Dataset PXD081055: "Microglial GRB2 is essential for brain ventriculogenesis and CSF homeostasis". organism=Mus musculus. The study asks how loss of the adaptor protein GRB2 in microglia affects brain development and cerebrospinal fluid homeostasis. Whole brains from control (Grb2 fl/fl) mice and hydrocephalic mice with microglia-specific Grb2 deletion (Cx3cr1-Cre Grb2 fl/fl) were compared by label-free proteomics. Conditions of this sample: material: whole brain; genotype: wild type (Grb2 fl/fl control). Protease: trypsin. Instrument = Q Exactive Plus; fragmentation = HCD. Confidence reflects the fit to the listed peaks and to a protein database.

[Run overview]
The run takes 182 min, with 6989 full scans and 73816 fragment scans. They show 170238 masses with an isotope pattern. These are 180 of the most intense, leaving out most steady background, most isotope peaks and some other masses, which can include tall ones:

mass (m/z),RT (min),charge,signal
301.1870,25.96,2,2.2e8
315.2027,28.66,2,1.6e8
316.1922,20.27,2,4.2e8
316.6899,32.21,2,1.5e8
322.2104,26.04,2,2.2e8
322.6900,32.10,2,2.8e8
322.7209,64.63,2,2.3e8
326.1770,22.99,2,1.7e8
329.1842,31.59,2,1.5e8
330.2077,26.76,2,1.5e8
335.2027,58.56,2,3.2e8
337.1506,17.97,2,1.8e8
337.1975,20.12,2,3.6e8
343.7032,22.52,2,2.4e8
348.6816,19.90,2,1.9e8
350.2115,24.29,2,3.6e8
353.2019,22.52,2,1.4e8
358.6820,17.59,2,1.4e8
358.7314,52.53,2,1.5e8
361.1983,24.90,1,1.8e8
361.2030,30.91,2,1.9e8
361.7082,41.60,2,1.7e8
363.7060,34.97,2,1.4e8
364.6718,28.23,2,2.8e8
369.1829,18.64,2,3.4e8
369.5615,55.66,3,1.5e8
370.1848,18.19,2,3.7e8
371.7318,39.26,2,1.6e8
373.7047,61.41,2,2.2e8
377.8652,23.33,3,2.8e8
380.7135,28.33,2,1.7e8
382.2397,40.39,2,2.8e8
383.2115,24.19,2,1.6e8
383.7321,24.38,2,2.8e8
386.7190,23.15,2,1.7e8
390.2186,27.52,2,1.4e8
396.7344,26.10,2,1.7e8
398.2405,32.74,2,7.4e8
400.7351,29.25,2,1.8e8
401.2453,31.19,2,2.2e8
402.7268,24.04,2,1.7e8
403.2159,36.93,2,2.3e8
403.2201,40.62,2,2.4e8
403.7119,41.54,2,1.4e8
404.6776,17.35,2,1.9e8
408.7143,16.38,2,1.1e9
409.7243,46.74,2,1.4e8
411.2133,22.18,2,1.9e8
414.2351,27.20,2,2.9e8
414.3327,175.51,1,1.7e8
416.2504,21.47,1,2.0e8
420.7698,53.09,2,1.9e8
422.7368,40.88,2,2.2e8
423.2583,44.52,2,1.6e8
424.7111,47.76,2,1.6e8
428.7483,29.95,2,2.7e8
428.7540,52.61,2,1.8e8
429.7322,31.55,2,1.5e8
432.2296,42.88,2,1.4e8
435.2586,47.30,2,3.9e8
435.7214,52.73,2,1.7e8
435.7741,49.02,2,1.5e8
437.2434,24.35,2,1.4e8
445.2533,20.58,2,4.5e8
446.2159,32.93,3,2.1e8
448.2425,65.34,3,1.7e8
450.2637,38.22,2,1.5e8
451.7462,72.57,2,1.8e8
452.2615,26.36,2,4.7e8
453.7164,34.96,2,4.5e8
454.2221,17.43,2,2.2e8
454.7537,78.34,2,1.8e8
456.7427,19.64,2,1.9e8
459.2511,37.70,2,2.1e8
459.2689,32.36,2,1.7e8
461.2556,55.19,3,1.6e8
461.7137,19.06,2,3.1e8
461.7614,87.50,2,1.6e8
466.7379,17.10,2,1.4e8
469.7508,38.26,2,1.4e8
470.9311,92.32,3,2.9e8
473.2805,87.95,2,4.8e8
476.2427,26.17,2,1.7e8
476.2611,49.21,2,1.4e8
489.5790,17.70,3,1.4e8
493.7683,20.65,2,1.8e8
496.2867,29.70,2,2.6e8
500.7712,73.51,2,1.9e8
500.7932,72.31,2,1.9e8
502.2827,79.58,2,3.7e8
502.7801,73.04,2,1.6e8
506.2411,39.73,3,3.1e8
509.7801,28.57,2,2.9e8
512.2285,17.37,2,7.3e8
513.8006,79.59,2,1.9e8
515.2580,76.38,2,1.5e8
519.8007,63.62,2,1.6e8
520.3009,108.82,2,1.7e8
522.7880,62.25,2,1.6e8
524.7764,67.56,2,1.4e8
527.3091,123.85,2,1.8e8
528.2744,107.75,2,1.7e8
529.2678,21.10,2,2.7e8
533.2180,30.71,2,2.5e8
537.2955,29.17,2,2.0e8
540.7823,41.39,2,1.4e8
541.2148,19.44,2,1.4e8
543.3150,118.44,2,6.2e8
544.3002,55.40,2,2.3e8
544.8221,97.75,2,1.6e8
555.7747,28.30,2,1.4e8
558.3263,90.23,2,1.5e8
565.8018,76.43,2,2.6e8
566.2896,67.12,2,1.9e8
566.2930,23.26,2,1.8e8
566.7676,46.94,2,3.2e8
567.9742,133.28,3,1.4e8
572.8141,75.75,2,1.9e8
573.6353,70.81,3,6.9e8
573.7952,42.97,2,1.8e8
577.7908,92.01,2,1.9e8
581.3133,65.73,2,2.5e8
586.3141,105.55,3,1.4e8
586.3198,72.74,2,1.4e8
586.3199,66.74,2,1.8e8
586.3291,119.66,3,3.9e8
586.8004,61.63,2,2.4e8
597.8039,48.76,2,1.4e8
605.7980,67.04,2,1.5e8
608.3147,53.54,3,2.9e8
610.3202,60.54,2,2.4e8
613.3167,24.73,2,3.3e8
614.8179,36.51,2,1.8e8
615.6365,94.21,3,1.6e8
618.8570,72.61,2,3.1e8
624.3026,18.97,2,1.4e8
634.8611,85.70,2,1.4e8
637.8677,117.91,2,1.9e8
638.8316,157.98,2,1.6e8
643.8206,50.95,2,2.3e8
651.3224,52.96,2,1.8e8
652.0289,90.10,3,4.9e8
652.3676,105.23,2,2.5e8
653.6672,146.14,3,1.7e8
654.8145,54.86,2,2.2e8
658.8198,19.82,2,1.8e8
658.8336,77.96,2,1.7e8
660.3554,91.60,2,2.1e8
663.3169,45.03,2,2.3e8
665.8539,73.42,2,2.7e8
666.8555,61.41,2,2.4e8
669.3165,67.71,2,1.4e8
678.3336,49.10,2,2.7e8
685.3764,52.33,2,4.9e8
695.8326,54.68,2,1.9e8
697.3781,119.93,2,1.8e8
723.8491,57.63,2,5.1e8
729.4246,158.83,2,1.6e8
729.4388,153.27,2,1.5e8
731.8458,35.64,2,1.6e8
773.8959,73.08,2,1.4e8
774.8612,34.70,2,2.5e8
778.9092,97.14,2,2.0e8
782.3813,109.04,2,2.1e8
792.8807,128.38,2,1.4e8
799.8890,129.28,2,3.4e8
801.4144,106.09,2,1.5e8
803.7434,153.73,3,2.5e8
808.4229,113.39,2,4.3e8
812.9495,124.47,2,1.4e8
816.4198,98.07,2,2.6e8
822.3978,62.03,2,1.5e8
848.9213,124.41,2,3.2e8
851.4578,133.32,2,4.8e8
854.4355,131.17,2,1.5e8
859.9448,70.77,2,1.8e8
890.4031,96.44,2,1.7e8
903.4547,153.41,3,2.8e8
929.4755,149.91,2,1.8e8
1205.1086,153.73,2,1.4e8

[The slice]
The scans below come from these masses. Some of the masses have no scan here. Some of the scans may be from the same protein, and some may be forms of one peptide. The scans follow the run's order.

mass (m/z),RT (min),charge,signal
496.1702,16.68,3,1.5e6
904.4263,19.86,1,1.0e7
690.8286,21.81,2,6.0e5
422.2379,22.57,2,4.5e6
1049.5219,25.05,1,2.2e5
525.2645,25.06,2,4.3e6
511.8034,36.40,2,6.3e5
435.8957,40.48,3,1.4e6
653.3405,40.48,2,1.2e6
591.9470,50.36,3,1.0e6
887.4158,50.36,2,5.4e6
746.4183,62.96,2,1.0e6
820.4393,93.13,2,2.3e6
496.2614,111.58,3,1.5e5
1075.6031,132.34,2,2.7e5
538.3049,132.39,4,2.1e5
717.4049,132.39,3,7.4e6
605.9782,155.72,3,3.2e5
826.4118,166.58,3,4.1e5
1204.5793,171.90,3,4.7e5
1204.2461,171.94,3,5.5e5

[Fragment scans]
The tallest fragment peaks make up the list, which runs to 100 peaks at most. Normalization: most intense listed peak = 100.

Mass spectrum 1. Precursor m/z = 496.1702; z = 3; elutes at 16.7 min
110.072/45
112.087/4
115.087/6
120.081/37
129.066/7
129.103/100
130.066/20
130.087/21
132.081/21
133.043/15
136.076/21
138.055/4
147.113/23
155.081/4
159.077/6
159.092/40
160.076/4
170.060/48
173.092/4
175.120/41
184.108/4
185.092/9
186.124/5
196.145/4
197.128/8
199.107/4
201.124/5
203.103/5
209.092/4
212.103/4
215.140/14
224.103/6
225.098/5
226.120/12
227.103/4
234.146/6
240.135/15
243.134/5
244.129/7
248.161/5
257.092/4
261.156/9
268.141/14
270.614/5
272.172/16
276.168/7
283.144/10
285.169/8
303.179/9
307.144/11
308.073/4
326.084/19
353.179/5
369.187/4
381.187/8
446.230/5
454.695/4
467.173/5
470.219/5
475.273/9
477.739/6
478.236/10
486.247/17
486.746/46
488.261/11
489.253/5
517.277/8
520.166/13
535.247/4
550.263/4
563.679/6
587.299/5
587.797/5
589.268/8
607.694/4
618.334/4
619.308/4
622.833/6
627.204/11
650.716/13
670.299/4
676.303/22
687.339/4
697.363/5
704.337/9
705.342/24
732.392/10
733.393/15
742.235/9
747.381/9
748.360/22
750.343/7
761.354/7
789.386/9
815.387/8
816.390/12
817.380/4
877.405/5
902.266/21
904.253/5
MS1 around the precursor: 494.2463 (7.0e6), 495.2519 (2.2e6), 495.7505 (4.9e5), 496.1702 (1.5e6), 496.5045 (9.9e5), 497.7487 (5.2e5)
Peak annotations: 147.11 [y1], 307.14 [y2], 467.17 [y3], 627.20 [y4], 742.24 [y5], 902.27 [y6], 520.17 [y7^2], 563.68 [y8^2], 650.72 [y10^2], 129.10 [y1-H2O], 130.09 [y1-NH3], 110.07 [imm. H], 133.04 [imm. C(cam)], 159.09 [imm. W]
Call: WSSSHC[+57.0215]DC[+57.0215]C[+57.0215]C[+57.0215]K
Reliability: confident, 99%
Source protein: BTB/POZ domain-containing protein KCTD16 (Kctd16, Q5DTY9)

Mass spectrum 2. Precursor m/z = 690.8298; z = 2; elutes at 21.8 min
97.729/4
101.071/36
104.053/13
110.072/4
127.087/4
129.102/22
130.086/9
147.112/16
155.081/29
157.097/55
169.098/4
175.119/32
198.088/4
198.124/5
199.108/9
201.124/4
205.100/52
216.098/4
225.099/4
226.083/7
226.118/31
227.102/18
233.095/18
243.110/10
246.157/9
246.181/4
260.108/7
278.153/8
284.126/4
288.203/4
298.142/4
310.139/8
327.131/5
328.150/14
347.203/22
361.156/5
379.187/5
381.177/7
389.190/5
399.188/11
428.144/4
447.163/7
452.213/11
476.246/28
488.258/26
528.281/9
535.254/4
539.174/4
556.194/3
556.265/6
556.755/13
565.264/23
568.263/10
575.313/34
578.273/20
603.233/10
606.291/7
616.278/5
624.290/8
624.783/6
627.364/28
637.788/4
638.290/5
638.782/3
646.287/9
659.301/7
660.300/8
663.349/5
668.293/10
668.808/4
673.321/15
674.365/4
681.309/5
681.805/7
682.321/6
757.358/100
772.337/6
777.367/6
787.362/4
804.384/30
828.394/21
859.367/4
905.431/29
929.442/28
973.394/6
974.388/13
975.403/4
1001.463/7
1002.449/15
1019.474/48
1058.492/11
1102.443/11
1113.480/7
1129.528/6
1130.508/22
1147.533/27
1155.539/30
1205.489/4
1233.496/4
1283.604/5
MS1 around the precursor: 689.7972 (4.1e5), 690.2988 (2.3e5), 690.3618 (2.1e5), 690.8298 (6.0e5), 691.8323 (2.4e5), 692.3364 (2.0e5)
Peak annotations: 175.12 [y1], 488.26 [y6], 660.30 [y8], 757.36 [y9], 379.19 [y9^2], 828.39 [y10], 929.44 [y11], 1058.49 [y12], 1155.54 [y13], 578.27 [y13^2], 1283.60 [y15], 155.08 [b2], 226.12 [b3], 452.21 [b5], 535.25 [b6-H2O], 606.29 [b7-H2O], 127.09 [a2], 198.12 [a3], 682.32 [prec-NH3^2], 298.14 [int APE], 310.14 [int PET-H2O], 327.13 [int PGDG], 328.15 [int PET], 399.19 [int APET]
Call: PGAPETAPGDGAGAGR
Reliability: confident, 99%
Source protein: a variant or close relative of Rho-associated protein kinase 2 (Rock2, P70336)

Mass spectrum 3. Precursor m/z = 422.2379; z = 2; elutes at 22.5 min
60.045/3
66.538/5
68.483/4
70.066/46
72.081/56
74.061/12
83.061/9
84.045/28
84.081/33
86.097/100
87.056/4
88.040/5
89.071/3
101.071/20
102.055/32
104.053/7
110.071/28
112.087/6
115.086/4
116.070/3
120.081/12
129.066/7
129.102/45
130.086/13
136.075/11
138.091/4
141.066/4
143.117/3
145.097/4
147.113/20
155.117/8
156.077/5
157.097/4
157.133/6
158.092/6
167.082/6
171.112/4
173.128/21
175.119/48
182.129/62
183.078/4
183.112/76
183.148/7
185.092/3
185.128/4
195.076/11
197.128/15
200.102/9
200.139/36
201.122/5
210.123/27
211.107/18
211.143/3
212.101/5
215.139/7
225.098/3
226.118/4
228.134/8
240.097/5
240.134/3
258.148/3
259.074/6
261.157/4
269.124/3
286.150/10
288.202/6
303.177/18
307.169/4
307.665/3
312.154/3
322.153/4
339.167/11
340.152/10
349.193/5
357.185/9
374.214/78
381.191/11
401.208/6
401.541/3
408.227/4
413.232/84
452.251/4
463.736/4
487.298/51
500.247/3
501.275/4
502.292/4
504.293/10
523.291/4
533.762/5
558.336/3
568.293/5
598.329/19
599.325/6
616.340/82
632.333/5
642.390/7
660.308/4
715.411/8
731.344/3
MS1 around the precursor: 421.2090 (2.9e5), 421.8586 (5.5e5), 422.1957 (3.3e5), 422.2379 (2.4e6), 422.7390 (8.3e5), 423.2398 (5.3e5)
Peak annotations: 175.12 [y1], 303.18 [y2], 374.21 [y3], 487.30 [y4], 616.34 [y5], 715.41 [y6], 228.13 [b2], 158.09 [y1-NH3], 286.15 [y2-NH3], 357.19 [y3-NH3], 598.33 [y5-H2O], 210.12 [b2-H2O], 211.11 [b2-NH3], 339.17 [b3-H2O], 340.15 [b3-NH3], 452.25 [b4-H2O], 523.29 [b5-H2O], 101.07 [a1], 200.14 [a2], 413.23 [prec-H2O^2], 157.13 [int IA-CO], 185.13 [int IA], 200.10 [int AQ], 72.08 [imm. V], 84.05 [imm. E-H2O], 86.10 [imm. L/I], 102.06 [imm. E], 112.09 [imm. R-NH3]
Call: QVEIAQR
Reliability: confident, 99%
Source protein: Argininosuccinate synthase (Ass1, P16460)

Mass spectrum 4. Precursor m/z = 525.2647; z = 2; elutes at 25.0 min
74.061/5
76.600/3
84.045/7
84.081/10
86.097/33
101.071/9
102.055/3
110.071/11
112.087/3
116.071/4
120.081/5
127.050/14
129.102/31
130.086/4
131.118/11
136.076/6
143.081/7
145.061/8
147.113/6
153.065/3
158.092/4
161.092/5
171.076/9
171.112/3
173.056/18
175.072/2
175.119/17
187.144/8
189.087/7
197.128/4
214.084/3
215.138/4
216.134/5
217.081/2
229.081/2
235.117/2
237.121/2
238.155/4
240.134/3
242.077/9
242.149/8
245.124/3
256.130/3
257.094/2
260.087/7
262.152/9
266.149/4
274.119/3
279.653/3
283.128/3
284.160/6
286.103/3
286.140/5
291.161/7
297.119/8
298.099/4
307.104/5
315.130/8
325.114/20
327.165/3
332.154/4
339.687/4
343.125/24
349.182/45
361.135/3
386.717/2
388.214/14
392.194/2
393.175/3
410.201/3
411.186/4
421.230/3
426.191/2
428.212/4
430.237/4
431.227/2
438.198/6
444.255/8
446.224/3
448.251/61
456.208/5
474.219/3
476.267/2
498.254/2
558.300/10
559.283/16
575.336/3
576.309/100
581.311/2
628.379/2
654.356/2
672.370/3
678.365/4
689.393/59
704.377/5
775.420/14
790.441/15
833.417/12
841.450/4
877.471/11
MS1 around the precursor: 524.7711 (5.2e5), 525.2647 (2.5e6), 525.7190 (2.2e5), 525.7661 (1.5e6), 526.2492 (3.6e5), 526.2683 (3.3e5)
Peak annotations: 175.12 [y1], 262.15 [y2], 349.18 [y3], 448.25 [y4], 576.31 [y5], 689.39 [y6], 790.44 [y7], 877.47 [y8], 173.06 [b2], 260.09 [b3], 361.14 [b4], 474.22 [b5], 158.09 [y1-NH3], 245.12 [y2-NH3], 332.15 [y3-NH3], 430.24 [y4-H2O], 431.23 [y4-NH3], 558.30 [y5-H2O], 559.28 [y5-NH3], 279.65 [y5-H2O^2], 672.37 [y6-NH3], 386.72 [y7-H2O^2], 242.08 [b3-H2O], 343.13 [b4-H2O], 456.21 [b5-H2O], 145.06 [a2], 446.22 [a5], 161.09 [int ST-CO], 171.08 [int ST-H2O], 175.07 [int SS], 187.14 [int TL-CO], 189.09 [int ST], 197.13 [int TL-H2O], 215.14 [int TL], 242.15 [int LQ], 74.06 [imm. T], 84.05 [imm. Q-NH3], 86.10 [imm. L/I], 101.07 [imm. Q], 112.09 [imm. R-NH3]
Call: GDSTLQVSSR
Reliability: confident, 99%
Source protein: Protein LYRIC (Mtdh, Q80WJ7)

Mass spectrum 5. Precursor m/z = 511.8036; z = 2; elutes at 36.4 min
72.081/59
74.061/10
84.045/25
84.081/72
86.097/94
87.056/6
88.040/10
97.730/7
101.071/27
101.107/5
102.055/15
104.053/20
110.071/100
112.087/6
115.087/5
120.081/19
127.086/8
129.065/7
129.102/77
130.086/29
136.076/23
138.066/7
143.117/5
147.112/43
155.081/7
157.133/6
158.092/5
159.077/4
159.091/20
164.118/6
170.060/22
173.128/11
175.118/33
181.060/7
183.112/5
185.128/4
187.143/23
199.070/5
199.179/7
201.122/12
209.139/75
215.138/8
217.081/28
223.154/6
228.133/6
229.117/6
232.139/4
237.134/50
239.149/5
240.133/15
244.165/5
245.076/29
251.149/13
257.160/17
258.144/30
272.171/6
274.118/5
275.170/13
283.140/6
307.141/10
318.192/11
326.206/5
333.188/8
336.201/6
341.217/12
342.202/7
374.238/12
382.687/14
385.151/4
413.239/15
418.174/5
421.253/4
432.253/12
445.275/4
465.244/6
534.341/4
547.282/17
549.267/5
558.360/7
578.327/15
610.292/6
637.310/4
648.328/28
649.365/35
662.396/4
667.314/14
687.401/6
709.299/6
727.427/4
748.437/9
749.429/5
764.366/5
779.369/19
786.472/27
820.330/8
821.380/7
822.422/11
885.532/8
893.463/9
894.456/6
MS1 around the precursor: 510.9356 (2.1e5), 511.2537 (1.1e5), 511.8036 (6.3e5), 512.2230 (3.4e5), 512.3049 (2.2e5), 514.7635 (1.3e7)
Peak annotations: 147.11 [y1], 275.17 [y2], 374.24 [y3], 445.28 [y4], 558.36 [y5], 687.40 [y6], 786.47 [y7], 885.53 [y8], 237.13 [b2], 336.20 [b3], 465.24 [b4], 578.33 [b5], 649.37 [b6], 748.44 [b7], 129.10 [y1-H2O], 130.09 [y1-NH3], 257.16 [y2-H2O], 258.14 [y2-NH3], 318.19 [b3-H2O], 209.14 [a2], 157.13 [int LA-CO], 185.13 [int LA], 201.12 [int VE-CO], 228.13 [int VQ], 229.12 [int VE], 342.20 [int VEL], 413.24 [int VELA], 72.08 [imm. V], 84.05 [imm. E-H2O], 84.08 [imm. K-NH3], 86.10 [imm. L/I], 101.07 [imm. Q], 101.11 [imm. K], 102.06 [imm. E], 110.07 [imm. H]
Call: HVVELAVQK
Reliability: confident, 99%
Source protein: Ran-binding protein 6 (Ranbp6, Q8BIV3)

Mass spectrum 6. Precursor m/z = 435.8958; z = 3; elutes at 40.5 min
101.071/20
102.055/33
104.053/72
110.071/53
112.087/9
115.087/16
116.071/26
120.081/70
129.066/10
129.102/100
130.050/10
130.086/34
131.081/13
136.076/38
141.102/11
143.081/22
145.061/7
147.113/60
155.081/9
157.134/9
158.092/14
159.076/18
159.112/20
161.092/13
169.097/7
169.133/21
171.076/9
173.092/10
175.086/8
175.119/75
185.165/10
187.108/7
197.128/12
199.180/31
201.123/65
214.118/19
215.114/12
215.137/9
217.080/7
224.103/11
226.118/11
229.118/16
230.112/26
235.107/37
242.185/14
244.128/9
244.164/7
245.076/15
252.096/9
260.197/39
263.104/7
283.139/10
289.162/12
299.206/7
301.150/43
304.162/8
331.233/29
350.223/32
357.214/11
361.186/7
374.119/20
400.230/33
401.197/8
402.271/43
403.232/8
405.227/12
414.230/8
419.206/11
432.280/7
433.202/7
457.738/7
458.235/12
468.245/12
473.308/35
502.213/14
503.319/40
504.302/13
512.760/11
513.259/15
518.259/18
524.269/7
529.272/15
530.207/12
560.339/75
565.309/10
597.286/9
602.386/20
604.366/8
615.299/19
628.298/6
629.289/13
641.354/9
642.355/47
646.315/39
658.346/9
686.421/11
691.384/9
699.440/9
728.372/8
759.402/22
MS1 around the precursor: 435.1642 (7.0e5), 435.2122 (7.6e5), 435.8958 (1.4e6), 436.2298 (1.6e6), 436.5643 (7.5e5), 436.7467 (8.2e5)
Peak annotations: 147.11 [y1], 260.20 [y2], 331.23 [y3], 402.27 [y4], 473.31 [y5], 560.34 [y6], 691.38 [y7], 242.19 [b2], 357.21 [b3], 615.30 [b5], 129.10 [y1-H2O], 130.09 [y1-NH3], 468.25 [b4-H2O], 597.29 [b5-H2O], 214.12 [int AAA], 230.11 [int SAA], 301.15 [int SAAA], 374.12 [int DEE], 502.21 [int KDEE], 102.06 [imm. E], 104.05 [imm. M]
Call: LKDEEMSAAAIK
Reliability: confident, 99%
Source protein: Rho-associated protein kinase 2 (Rock2, P70336)

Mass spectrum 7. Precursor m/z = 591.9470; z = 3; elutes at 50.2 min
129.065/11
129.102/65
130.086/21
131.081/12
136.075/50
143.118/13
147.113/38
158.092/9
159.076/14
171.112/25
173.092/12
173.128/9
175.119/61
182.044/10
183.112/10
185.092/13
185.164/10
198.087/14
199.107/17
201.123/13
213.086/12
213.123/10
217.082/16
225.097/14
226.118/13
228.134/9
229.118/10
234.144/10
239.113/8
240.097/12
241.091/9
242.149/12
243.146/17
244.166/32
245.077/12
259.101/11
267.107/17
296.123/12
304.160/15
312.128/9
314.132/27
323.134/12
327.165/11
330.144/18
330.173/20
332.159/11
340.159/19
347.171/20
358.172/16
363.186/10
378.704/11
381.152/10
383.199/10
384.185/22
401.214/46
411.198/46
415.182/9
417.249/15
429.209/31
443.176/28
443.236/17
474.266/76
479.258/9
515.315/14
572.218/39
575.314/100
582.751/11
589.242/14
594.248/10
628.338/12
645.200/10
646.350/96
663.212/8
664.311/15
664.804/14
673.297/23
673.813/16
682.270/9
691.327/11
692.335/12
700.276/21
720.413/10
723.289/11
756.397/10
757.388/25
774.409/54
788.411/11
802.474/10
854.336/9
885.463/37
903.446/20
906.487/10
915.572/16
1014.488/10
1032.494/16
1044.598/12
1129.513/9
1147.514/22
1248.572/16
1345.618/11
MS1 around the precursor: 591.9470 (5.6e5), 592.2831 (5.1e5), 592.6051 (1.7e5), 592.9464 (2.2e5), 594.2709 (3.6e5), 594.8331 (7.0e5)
Peak annotations: 175.12 [y1], 304.16 [y2], 417.25 [y3], 474.27 [y4], 575.31 [y5], 646.35 [y6], 774.41 [y7], 903.45 [y8], 1032.49 [y9], 1147.51 [y10], 1248.57 [y11], 1345.62 [y12], 159.08 [b2], 330.14 [b5], 429.21 [b6], 158.09 [y1-NH3], 628.34 [y6-H2O], 756.40 [y7-H2O], 757.39 [y7-NH3], 378.70 [y7-H2O^2], 1014.49 [y9-H2O], 1129.51 [y10-H2O], 664.31 [y12-H2O^2], 664.80 [y12-NH3^2], 198.09 [b3-H2O], 312.13 [b5-H2O], 411.20 [b6-H2O], 131.08 [a2], 401.21 [a6], 259.10 [int SGGG], 296.12 [int PTD-H2O], 314.13 [int PTD], 358.17 [int QATG], 443.18 [int PTDE], 572.22 [int PTDEE], 700.28 [int PTDEEQ]
Call: ASGGGVPTDEEQATGLER
Reliability: confident, 99%
Source protein: Cytochrome c oxidase subunit 5B, mitochondrial (Cox5b, P19536)

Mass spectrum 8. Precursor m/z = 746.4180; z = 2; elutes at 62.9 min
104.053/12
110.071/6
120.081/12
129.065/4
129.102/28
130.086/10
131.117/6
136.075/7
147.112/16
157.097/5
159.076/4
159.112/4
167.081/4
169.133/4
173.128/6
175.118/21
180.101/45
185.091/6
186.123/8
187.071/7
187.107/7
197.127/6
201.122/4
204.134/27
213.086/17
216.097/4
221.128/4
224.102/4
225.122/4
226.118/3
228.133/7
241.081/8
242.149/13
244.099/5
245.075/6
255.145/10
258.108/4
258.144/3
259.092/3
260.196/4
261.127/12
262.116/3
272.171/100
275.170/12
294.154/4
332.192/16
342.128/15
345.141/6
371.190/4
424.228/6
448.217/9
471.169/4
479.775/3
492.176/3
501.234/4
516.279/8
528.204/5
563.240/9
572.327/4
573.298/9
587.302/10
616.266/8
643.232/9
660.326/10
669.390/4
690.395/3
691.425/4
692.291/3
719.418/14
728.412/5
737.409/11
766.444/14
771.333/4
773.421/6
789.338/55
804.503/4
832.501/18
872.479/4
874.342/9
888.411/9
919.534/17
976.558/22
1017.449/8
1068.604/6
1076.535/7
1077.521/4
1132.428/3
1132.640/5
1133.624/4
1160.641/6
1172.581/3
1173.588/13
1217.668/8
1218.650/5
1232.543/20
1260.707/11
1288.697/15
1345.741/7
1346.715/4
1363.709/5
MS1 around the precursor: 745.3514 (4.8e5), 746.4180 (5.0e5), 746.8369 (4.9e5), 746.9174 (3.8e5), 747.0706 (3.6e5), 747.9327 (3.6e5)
Peak annotations: 147.11 [y1], 204.13 [y2], 275.17 [y3], 332.19 [y4], 516.28 [y6], 573.30 [y7], 660.33 [y8], 773.42 [y9], 872.48 [y10], 1068.60 [y12], 424.23 [b4], 719.42 [b7], 832.50 [b8], 919.53 [b9], 976.56 [b10], 1160.64 [b12], 1217.67 [b13], 1288.70 [b14], 129.10 [y1-H2O], 130.09 [y1-NH3], 186.12 [y2-H2O], 187.11 [y2-NH3], 258.14 [y3-NH3], 479.78 [b10-H2O^2], 691.43 [a7], 804.50 [a8], 1132.64 [a12], 1260.71 [a14], 737.41 [prec-H2O^2], 216.10 [int SGA]
Call: [+42.0106]-AGPRPVVLSGPSGAGK
Reliability: confident, 99%
Source protein: Guanylate kinase (Guk1, Q64520)

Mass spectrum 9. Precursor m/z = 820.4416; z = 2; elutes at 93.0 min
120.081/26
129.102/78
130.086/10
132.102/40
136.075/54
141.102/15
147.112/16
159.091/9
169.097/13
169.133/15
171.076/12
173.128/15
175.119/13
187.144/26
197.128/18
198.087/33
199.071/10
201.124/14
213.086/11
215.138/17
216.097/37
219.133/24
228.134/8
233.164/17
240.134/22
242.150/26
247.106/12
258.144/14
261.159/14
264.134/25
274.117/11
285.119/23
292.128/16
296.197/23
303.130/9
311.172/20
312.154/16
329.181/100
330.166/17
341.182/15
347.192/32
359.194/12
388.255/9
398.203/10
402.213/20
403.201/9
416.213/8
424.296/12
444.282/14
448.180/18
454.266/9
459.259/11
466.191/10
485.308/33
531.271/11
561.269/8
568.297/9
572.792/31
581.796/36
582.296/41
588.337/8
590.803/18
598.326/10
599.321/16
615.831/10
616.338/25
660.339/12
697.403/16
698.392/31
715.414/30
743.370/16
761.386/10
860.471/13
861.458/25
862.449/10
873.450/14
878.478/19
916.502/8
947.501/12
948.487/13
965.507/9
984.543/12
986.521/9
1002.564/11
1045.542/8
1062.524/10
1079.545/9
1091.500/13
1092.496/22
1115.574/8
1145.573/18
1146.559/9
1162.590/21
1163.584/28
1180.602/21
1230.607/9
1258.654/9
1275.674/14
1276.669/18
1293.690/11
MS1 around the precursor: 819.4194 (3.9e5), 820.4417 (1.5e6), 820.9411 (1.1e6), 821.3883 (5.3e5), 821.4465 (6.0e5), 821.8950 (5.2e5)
Peak annotations: 132.10 [y1], 219.13 [y2], 347.19 [y3], 292.13 [b2], 616.34 [b5], 715.41 [b6], 878.48 [b7], 965.51 [b8], 1079.55 [b9], 1180.60 [b10], 590.80 [b10^2], 1293.69 [b11], 201.12 [y2-H2O], 329.18 [y3-H2O], 330.17 [y3-NH3], 274.12 [b2-H2O], 402.21 [b3-H2O], 403.20 [b3-NH3], 598.33 [b5-H2O], 599.32 [b5-NH3], 697.40 [b6-H2O], 698.39 [b6-NH3], 860.47 [b7-H2O], 861.46 [b7-NH3], 947.50 [b8-H2O], 948.49 [b8-NH3], 1062.52 [b9-NH3], 531.27 [b9-H2O^2], 1162.59 [b10-H2O], 1163.58 [b10-NH3], 581.80 [b10-H2O^2], 582.30 [b10-NH3^2], 1275.67 [b11-H2O], 1276.67 [b11-NH3], 264.13 [a2], 169.13 [int PV-CO], 187.14 [int TI-CO], 197.13 [int PV], 198.09 [int NT-H2O], 215.14 [int TI], 216.10 [int NT], 242.15 [int IQ], 285.12 [int SNT-H2O], 296.20 [int PVV], 303.13 [int SNT], 416.21 [int SNTI], 459.26 [int PVVY], 466.19 [int YSNT], 660.34 [int PVVYSN], 136.08 [imm. Y]
Call: QYKPVVYSNTIQSL
Reliability: confident, 99%
Source protein: Guanine nucleotide-binding protein G(o) subunit alpha (Gnao1, P18872)

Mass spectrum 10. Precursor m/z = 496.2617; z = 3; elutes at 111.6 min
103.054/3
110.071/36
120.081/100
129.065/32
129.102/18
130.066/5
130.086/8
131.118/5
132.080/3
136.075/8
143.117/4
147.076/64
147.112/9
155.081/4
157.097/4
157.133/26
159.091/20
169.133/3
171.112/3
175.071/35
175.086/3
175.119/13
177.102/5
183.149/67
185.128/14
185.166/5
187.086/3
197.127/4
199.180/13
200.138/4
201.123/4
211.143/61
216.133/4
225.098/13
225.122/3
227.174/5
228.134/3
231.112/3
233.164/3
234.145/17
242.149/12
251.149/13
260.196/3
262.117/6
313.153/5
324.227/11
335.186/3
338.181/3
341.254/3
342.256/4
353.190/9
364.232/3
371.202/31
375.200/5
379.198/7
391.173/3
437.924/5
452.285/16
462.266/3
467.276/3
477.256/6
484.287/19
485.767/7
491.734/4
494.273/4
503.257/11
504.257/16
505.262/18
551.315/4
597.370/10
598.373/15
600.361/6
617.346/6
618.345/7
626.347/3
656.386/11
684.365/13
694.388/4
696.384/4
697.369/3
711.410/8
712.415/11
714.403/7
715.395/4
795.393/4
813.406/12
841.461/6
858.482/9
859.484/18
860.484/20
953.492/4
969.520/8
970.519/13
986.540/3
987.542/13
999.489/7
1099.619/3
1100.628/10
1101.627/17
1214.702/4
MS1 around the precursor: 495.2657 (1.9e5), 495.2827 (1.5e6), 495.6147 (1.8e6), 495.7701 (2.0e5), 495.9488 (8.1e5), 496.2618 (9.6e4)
Peak annotations: 147.11 [y1], 260.20 [y2], 684.37 [y6], 813.41 [y7], 999.49 [y8], 185.13 [b2], 129.10 [y1-H2O], 130.09 [y1-NH3], 795.39 [y7-H2O], 491.73 [y8-NH3^2], 157.13 [a2], 391.17 [int GFW], 110.07 [imm. H], 120.08 [imm. F], 159.09 [imm. W]
Call: ALVGFWESAEHLK
Reliability: confident, 99%
Source protein: Sorting nexin-25 (Snx25, Q3ZT31)
Another precursor seems to contribute: SSPLIQFNLLHSK, charge 3, m/z 495.28; its peaks: 175.07 [b2], 234.15 [y2], 371.20 [y3], 484.29 [y4], 597.37 [y5], 626.35 [b6], 711.41 [y6], 858.48 [y7], 986.54 [y8], 1099.62 [y9]

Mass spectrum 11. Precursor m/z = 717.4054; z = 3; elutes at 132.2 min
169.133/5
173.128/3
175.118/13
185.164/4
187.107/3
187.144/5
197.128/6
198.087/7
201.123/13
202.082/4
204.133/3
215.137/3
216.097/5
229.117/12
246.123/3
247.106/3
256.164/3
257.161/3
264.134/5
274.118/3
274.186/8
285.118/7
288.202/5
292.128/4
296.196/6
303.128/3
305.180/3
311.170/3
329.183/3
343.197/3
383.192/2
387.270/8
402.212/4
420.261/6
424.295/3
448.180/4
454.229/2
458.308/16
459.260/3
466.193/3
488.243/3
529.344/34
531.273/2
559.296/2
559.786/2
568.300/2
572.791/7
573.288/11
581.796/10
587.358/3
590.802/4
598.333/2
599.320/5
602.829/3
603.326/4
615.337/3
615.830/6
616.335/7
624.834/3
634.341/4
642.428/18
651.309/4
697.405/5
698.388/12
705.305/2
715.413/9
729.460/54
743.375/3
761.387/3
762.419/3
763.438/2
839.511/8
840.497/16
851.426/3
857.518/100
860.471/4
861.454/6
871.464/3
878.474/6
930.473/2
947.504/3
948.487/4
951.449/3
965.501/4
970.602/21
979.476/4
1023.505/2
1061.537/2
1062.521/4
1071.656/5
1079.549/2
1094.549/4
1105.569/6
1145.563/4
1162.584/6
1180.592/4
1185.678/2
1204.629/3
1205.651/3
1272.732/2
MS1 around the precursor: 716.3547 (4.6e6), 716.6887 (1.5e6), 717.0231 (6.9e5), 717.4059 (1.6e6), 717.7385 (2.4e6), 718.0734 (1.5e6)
Compared with scan 9, this peptide measures about 510.33 Da heavier. The peaks in common include that scan's b2, b6, b7, b8, b9, b10 and b10^2. Moved by the same mass: scan 9's y1 to 642.43 (y6 here), y2 to 729.46 (y7 here), y3 to 857.52 (y8 here).
Peak annotations: 175.12 [y1], 274.19 [y2], 387.27 [y3], 458.31 [y4], 529.34 [y5], 642.43 [y6], 729.46 [y7], 857.52 [y8], 970.60 [y9], 1071.66 [y10], 1272.73 [y12], 292.13 [b2], 715.41 [b6], 878.47 [b7], 965.50 [b8], 1079.55 [b9], 1180.59 [b10], 590.80 [b10^2], 257.16 [y2-NH3], 839.51 [y8-H2O], 840.50 [y8-NH3], 420.26 [y8-H2O^2], 274.12 [b2-H2O], 402.21 [b3-H2O], 598.33 [b5-H2O], 599.32 [b5-NH3], 697.41 [b6-H2O], 698.39 [b6-NH3], 860.47 [b7-H2O], 861.45 [b7-NH3], 947.50 [b8-H2O], 948.49 [b8-NH3], 1061.54 [b9-H2O], 1062.52 [b9-NH3], 531.27 [b9-H2O^2], 1162.58 [b10-H2O], 581.80 [b10-H2O^2], 264.13 [a2], 169.13 [int PV-CO], 173.13 [int SL-CO], 187.14 [int TI-CO], 197.13 [int PV], 198.09 [int NT-H2O], 201.12 [int SL], 202.08 [int SN], 215.14 [int TI], 216.10 [int NT], 256.16 [int LAA], 285.12 [int SNT-H2O], 296.20 [int PVV], 303.13 [int SNT], 311.17 [int NTI-H2O], 329.18 [int NTI], 343.20 [int TIQ], 459.26 [int PVVY], 466.19 [int YSNT]
Call: QYKPVVYSNTIQSLAAIVR
Reliability: confident, 99%
Source protein: Guanine nucleotide-binding protein G(o) subunit alpha (Gnao1, P18872)

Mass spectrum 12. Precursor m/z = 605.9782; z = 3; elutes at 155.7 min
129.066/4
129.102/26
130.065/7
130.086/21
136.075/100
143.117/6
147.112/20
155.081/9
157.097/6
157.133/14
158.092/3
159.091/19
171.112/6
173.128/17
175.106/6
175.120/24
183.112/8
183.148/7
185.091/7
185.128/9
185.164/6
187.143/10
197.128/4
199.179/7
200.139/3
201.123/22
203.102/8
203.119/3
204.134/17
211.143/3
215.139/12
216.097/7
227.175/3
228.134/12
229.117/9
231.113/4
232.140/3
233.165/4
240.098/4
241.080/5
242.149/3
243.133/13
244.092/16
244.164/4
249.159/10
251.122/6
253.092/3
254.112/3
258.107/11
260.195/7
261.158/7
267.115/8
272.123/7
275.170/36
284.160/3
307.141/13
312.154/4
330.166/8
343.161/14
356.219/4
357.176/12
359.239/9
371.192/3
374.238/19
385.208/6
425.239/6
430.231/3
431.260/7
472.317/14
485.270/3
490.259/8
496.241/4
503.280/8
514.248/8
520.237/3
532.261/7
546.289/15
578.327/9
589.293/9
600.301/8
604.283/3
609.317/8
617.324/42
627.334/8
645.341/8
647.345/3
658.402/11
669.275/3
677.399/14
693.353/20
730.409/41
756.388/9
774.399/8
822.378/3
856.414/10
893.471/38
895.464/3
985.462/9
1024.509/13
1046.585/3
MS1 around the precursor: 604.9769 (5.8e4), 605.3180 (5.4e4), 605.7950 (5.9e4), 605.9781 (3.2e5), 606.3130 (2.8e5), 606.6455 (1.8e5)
Peak annotations: 147.11 [y1], 204.13 [y2], 275.17 [y3], 374.24 [y4], 503.28 [y5], 617.32 [y6], 730.41 [y7], 893.47 [y8], 1024.51 [y9], 203.10 [b2], 532.26 [b5], 645.34 [b6], 129.10 [y1-H2O], 130.09 [y1-NH3], 485.27 [y5-H2O], 185.09 [b2-H2O], 272.12 [b3-H2O], 385.21 [b4-H2O], 514.25 [b5-H2O], 627.33 [b6-H2O], 774.40 [b7-H2O], 175.11 [a2], 600.30 [prec-NH3^3], 129.07 [int AG], 143.12 [int VA-CO], 171.11 [int VA], 173.13 [int SL-CO], 183.11 [int SL-H2O], 200.14 [int LN-CO], 201.12 [int SL], 215.14 [int LE-CO], 216.10 [int NE-CO], 228.13 [int LN], 229.12 [int EV], 233.17 [int LF-CO], 243.13 [int LE], 244.09 [int NE], 261.16 [int LF], 312.15 [int SLE-H2O], 330.17 [int SLE], 343.16 [int NEV], 356.22 [int LEL], 357.18 [int LNE], 520.24 [int YLNE], 136.08 [imm. Y]
Call: TTSLELFMYLNEVAGK
Reliability: confident, 99%
Source protein: Argininosuccinate synthase (Ass1, P16460)
Another precursor seems to contribute: ALEQFLQEYFDGNLK, charge 3, m/z 605.64; its peaks: 185.13 [b2], 260.20 [y2], 431.26 [y4], 546.29 [y5], 589.29 [b5], 693.35 [y6], 856.41 [y7], 985.46 [y8]

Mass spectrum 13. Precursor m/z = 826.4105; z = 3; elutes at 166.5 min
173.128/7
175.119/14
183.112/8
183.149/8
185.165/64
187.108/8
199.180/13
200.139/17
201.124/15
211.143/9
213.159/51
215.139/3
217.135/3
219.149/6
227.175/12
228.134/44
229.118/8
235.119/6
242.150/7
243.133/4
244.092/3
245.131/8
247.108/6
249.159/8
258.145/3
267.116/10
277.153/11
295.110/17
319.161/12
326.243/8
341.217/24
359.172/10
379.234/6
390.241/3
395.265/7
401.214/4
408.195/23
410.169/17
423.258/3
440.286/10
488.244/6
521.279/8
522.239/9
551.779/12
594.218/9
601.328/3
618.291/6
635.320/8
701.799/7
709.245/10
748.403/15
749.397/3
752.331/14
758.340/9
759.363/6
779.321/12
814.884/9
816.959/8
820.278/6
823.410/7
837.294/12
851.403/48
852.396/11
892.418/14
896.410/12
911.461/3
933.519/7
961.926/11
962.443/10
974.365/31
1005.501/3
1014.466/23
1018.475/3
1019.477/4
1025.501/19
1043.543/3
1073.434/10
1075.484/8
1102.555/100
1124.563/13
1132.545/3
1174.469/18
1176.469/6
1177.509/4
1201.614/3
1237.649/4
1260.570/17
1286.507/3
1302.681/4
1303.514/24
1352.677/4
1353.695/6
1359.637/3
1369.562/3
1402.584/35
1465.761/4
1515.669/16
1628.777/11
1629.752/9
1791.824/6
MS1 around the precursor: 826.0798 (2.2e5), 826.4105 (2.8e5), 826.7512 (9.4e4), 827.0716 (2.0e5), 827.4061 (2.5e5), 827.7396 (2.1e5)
Peak annotations: 319.16 [y3], 594.22 [y5], 709.25 [y6], 837.29 [y7], 974.37 [y8], 1073.43 [y9], 1174.47 [y10], 1303.51 [y11], 1402.58 [y12], 701.80 [y12^2], 1515.67 [y13], 758.34 [y13^2], 1628.78 [y14], 814.88 [y14^2], 1791.82 [y15], 896.41 [y15^2], 961.93 [y16^2], 1018.48 [y17^2], 1075.48 [y18^2], 213.16 [b2], 326.24 [b3], 440.29 [b4], 820.28 [y7-NH3], 1286.51 [y11-NH3], 423.26 [b4-NH3], 185.17 [a2], 341.22 [int LLN], 359.17 [int NIM], 390.24 [int YLI], 408.20 [int IMY], 521.28 [int IMYL], 522.24 [int NIMY]
Call: VLLNIMYLIVETVHQDC[+57.0215]DGDK via the M+2 peak
Reliability: likely, 80%
Alternatives: VLLN[+0.9840]IMYLIVETVHQDC[+57.0215]DGDK via the M+1 peak (unlikely, 10%)
The 1 Da shift has two readings: isotope or deamidation.
Source protein: Striatin-interacting protein 1 (Strip1, Q8C079)

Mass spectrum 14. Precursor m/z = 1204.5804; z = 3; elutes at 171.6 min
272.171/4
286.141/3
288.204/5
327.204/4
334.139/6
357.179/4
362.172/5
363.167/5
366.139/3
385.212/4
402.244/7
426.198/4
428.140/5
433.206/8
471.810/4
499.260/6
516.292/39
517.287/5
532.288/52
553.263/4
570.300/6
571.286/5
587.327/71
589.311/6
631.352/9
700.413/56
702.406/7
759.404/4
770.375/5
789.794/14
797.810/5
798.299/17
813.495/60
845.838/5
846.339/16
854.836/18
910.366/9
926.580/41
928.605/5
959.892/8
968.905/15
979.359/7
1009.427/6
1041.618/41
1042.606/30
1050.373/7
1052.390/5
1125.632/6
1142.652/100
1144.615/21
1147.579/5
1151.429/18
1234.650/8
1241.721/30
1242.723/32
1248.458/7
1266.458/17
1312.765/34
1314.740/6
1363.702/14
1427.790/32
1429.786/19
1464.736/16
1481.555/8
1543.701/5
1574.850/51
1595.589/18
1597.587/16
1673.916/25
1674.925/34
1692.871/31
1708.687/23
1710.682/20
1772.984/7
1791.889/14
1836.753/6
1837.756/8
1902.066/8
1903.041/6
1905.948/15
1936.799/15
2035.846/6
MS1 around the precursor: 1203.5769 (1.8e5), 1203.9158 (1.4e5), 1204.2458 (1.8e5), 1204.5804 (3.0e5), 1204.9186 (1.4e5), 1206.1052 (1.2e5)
Peak annotations: 288.20 [y2], 402.24 [y3], 516.29 [y4], 587.33 [y5], 700.41 [y6], 813.50 [y7], 926.58 [y8], 1041.62 [y9], 1142.65 [y10], 1241.72 [y11], 1312.77 [y12], 1427.79 [y13], 1574.85 [y14], 1673.92 [y15], 1772.98 [y16], 499.26 [y4-NH3], 570.30 [y5-NH3], 1125.63 [y10-NH3], 286.14 [int DAV], 327.20 [int QVV], 334.14 [int FDA], 362.17 [int VFD], 433.21 [int VFDA], 1242.72 [y11 M+1], 1674.93 [y15 M+1]
Call: IYC[+57.0215]HM[+15.9949]TC[+57.0215]ATDTNNIQVVFDAVTDIIIANNLR
Reliability: confident, 99%
Source protein: Guanine nucleotide-binding protein G(o) subunit alpha (Gnao1, P18872)

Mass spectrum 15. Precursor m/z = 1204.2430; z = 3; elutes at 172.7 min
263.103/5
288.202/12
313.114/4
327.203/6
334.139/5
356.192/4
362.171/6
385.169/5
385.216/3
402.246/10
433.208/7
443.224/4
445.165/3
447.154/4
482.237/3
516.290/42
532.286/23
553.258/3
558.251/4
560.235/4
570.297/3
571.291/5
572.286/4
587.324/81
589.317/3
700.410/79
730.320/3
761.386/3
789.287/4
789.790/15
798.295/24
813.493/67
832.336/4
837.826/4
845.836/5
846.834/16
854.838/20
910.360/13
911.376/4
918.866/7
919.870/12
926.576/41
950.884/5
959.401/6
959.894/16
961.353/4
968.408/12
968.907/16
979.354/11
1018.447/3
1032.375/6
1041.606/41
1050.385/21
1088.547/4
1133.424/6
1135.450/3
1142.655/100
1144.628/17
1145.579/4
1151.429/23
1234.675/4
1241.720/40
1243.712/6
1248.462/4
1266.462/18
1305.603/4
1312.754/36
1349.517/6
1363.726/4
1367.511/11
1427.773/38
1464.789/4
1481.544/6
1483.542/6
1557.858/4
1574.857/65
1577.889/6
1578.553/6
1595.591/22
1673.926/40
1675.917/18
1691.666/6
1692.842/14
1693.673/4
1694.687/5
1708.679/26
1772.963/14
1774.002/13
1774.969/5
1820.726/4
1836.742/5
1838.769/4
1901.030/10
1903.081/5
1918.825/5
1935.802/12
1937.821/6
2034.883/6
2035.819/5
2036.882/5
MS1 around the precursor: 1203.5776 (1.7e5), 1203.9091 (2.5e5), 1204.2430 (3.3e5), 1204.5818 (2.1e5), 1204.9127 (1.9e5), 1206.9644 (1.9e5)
Relative to scan 14, the neutral mass is about 1.01 Da lighter. The peaks in common include that scan's y9, y10, y11, y12, y13, y14, y15 and y16.
Peak annotations: 288.20 [y2], 402.25 [y3], 516.29 [y4], 587.32 [y5], 700.41 [y6], 813.49 [y7], 926.58 [y8], 1041.61 [y9], 1142.66 [y10], 1241.72 [y11], 1312.75 [y12], 1427.77 [y13], 1574.86 [y14], 1673.93 [y15], 1772.96 [y16], 1901.03 [y17], 1483.54 [b13], 1838.77 [b16], 919.87 [b16^2], 1937.82 [b17], 2036.88 [b18], 385.22 [y3-NH3], 570.30 [y5-NH3], 1135.45 [b10-H2O], 1693.67 [b15-NH3], 846.83 [b15-H2O^2], 1820.73 [b16-H2O], 911.38 [b16-NH3^2], 263.10 [int FD], 327.20 [int QVV], 334.14 [int FDA], 356.19 [int NIQ], 362.17 [int VFD], 433.21 [int VFDA], 443.22 [int TNNI], 445.17 [int DTNN], 1694.69 [b15-NH3 M+1]
Call: EIYCHMTCATDTNNIQVVFDAVTDIIIANNLR
Reliability: confident, 99%
Source protein: Guanine nucleotide-binding protein G(o) subunit alpha (Gnao1, P18872)

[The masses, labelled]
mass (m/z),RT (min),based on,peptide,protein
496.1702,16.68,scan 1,WSSSHC[+57.0215]DC[+57.0215]C[+57.0215]C[+57.0215]K,Kctd16
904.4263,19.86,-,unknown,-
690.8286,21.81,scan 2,PGAPETAPGDGAGAGR,a variant or close relative of Rock2
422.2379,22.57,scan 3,QVEIAQR,Ass1
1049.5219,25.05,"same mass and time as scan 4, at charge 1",GDSTLQVSSR,Mtdh
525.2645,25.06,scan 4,GDSTLQVSSR,Mtdh
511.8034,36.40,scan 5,HVVELAVQK,Ranbp6
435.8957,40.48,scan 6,LKDEEMSAAAIK,Rock2
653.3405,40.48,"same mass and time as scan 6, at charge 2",LKDEEMSAAAIK,Rock2
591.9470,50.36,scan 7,ASGGGVPTDEEQATGLER,Cox5b
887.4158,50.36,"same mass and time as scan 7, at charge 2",ASGGGVPTDEEQATGLER,Cox5b
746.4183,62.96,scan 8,[+42.0106]-AGPRPVVLSGPSGAGK,Guk1
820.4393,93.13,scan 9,QYKPVVYSNTIQSL,Gnao1
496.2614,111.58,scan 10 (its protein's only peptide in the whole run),ALVGFWESAEHLK,Snx25 (rests on one peptide)
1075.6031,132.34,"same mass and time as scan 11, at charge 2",QYKPVVYSNTIQSLAAIVR,Gnao1
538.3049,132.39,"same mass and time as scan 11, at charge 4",QYKPVVYSNTIQSLAAIVR,Gnao1
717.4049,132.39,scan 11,QYKPVVYSNTIQSLAAIVR,Gnao1
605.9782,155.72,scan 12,TTSLELFMYLNEVAGK,Ass1
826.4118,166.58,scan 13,VLLNIMYLIVETVHQDC[+57.0215]DGDK via the M+2 peak (uncertain),Strip1
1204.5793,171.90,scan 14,IYC[+57.0215]HM[+15.9949]TC[+57.0215]ATDTNNIQVVFDAVTDIIIANNLR,Gnao1
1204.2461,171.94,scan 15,EIYCHMTCATDTNNIQVVFDAVTDIIIANNLR,Gnao1

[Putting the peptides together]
- Scans 2 and 6: 2 peptides of Rho-associated protein kinase 2 (Rock2, P70336) or of its close relatives.
- Scans 3 and 12: 2 peptides of Argininosuccinate synthase (Ass1, P16460). These scans cover residues 102-108 and 245-260 of its 412 residues.
- Scans 9, 11, 14 and 15: 4 peptides of Guanine nucleotide-binding protein G(o) subunit alpha (Gnao1, P18872). These scans cover residues 68-86 and 318-349 of its 354 residues.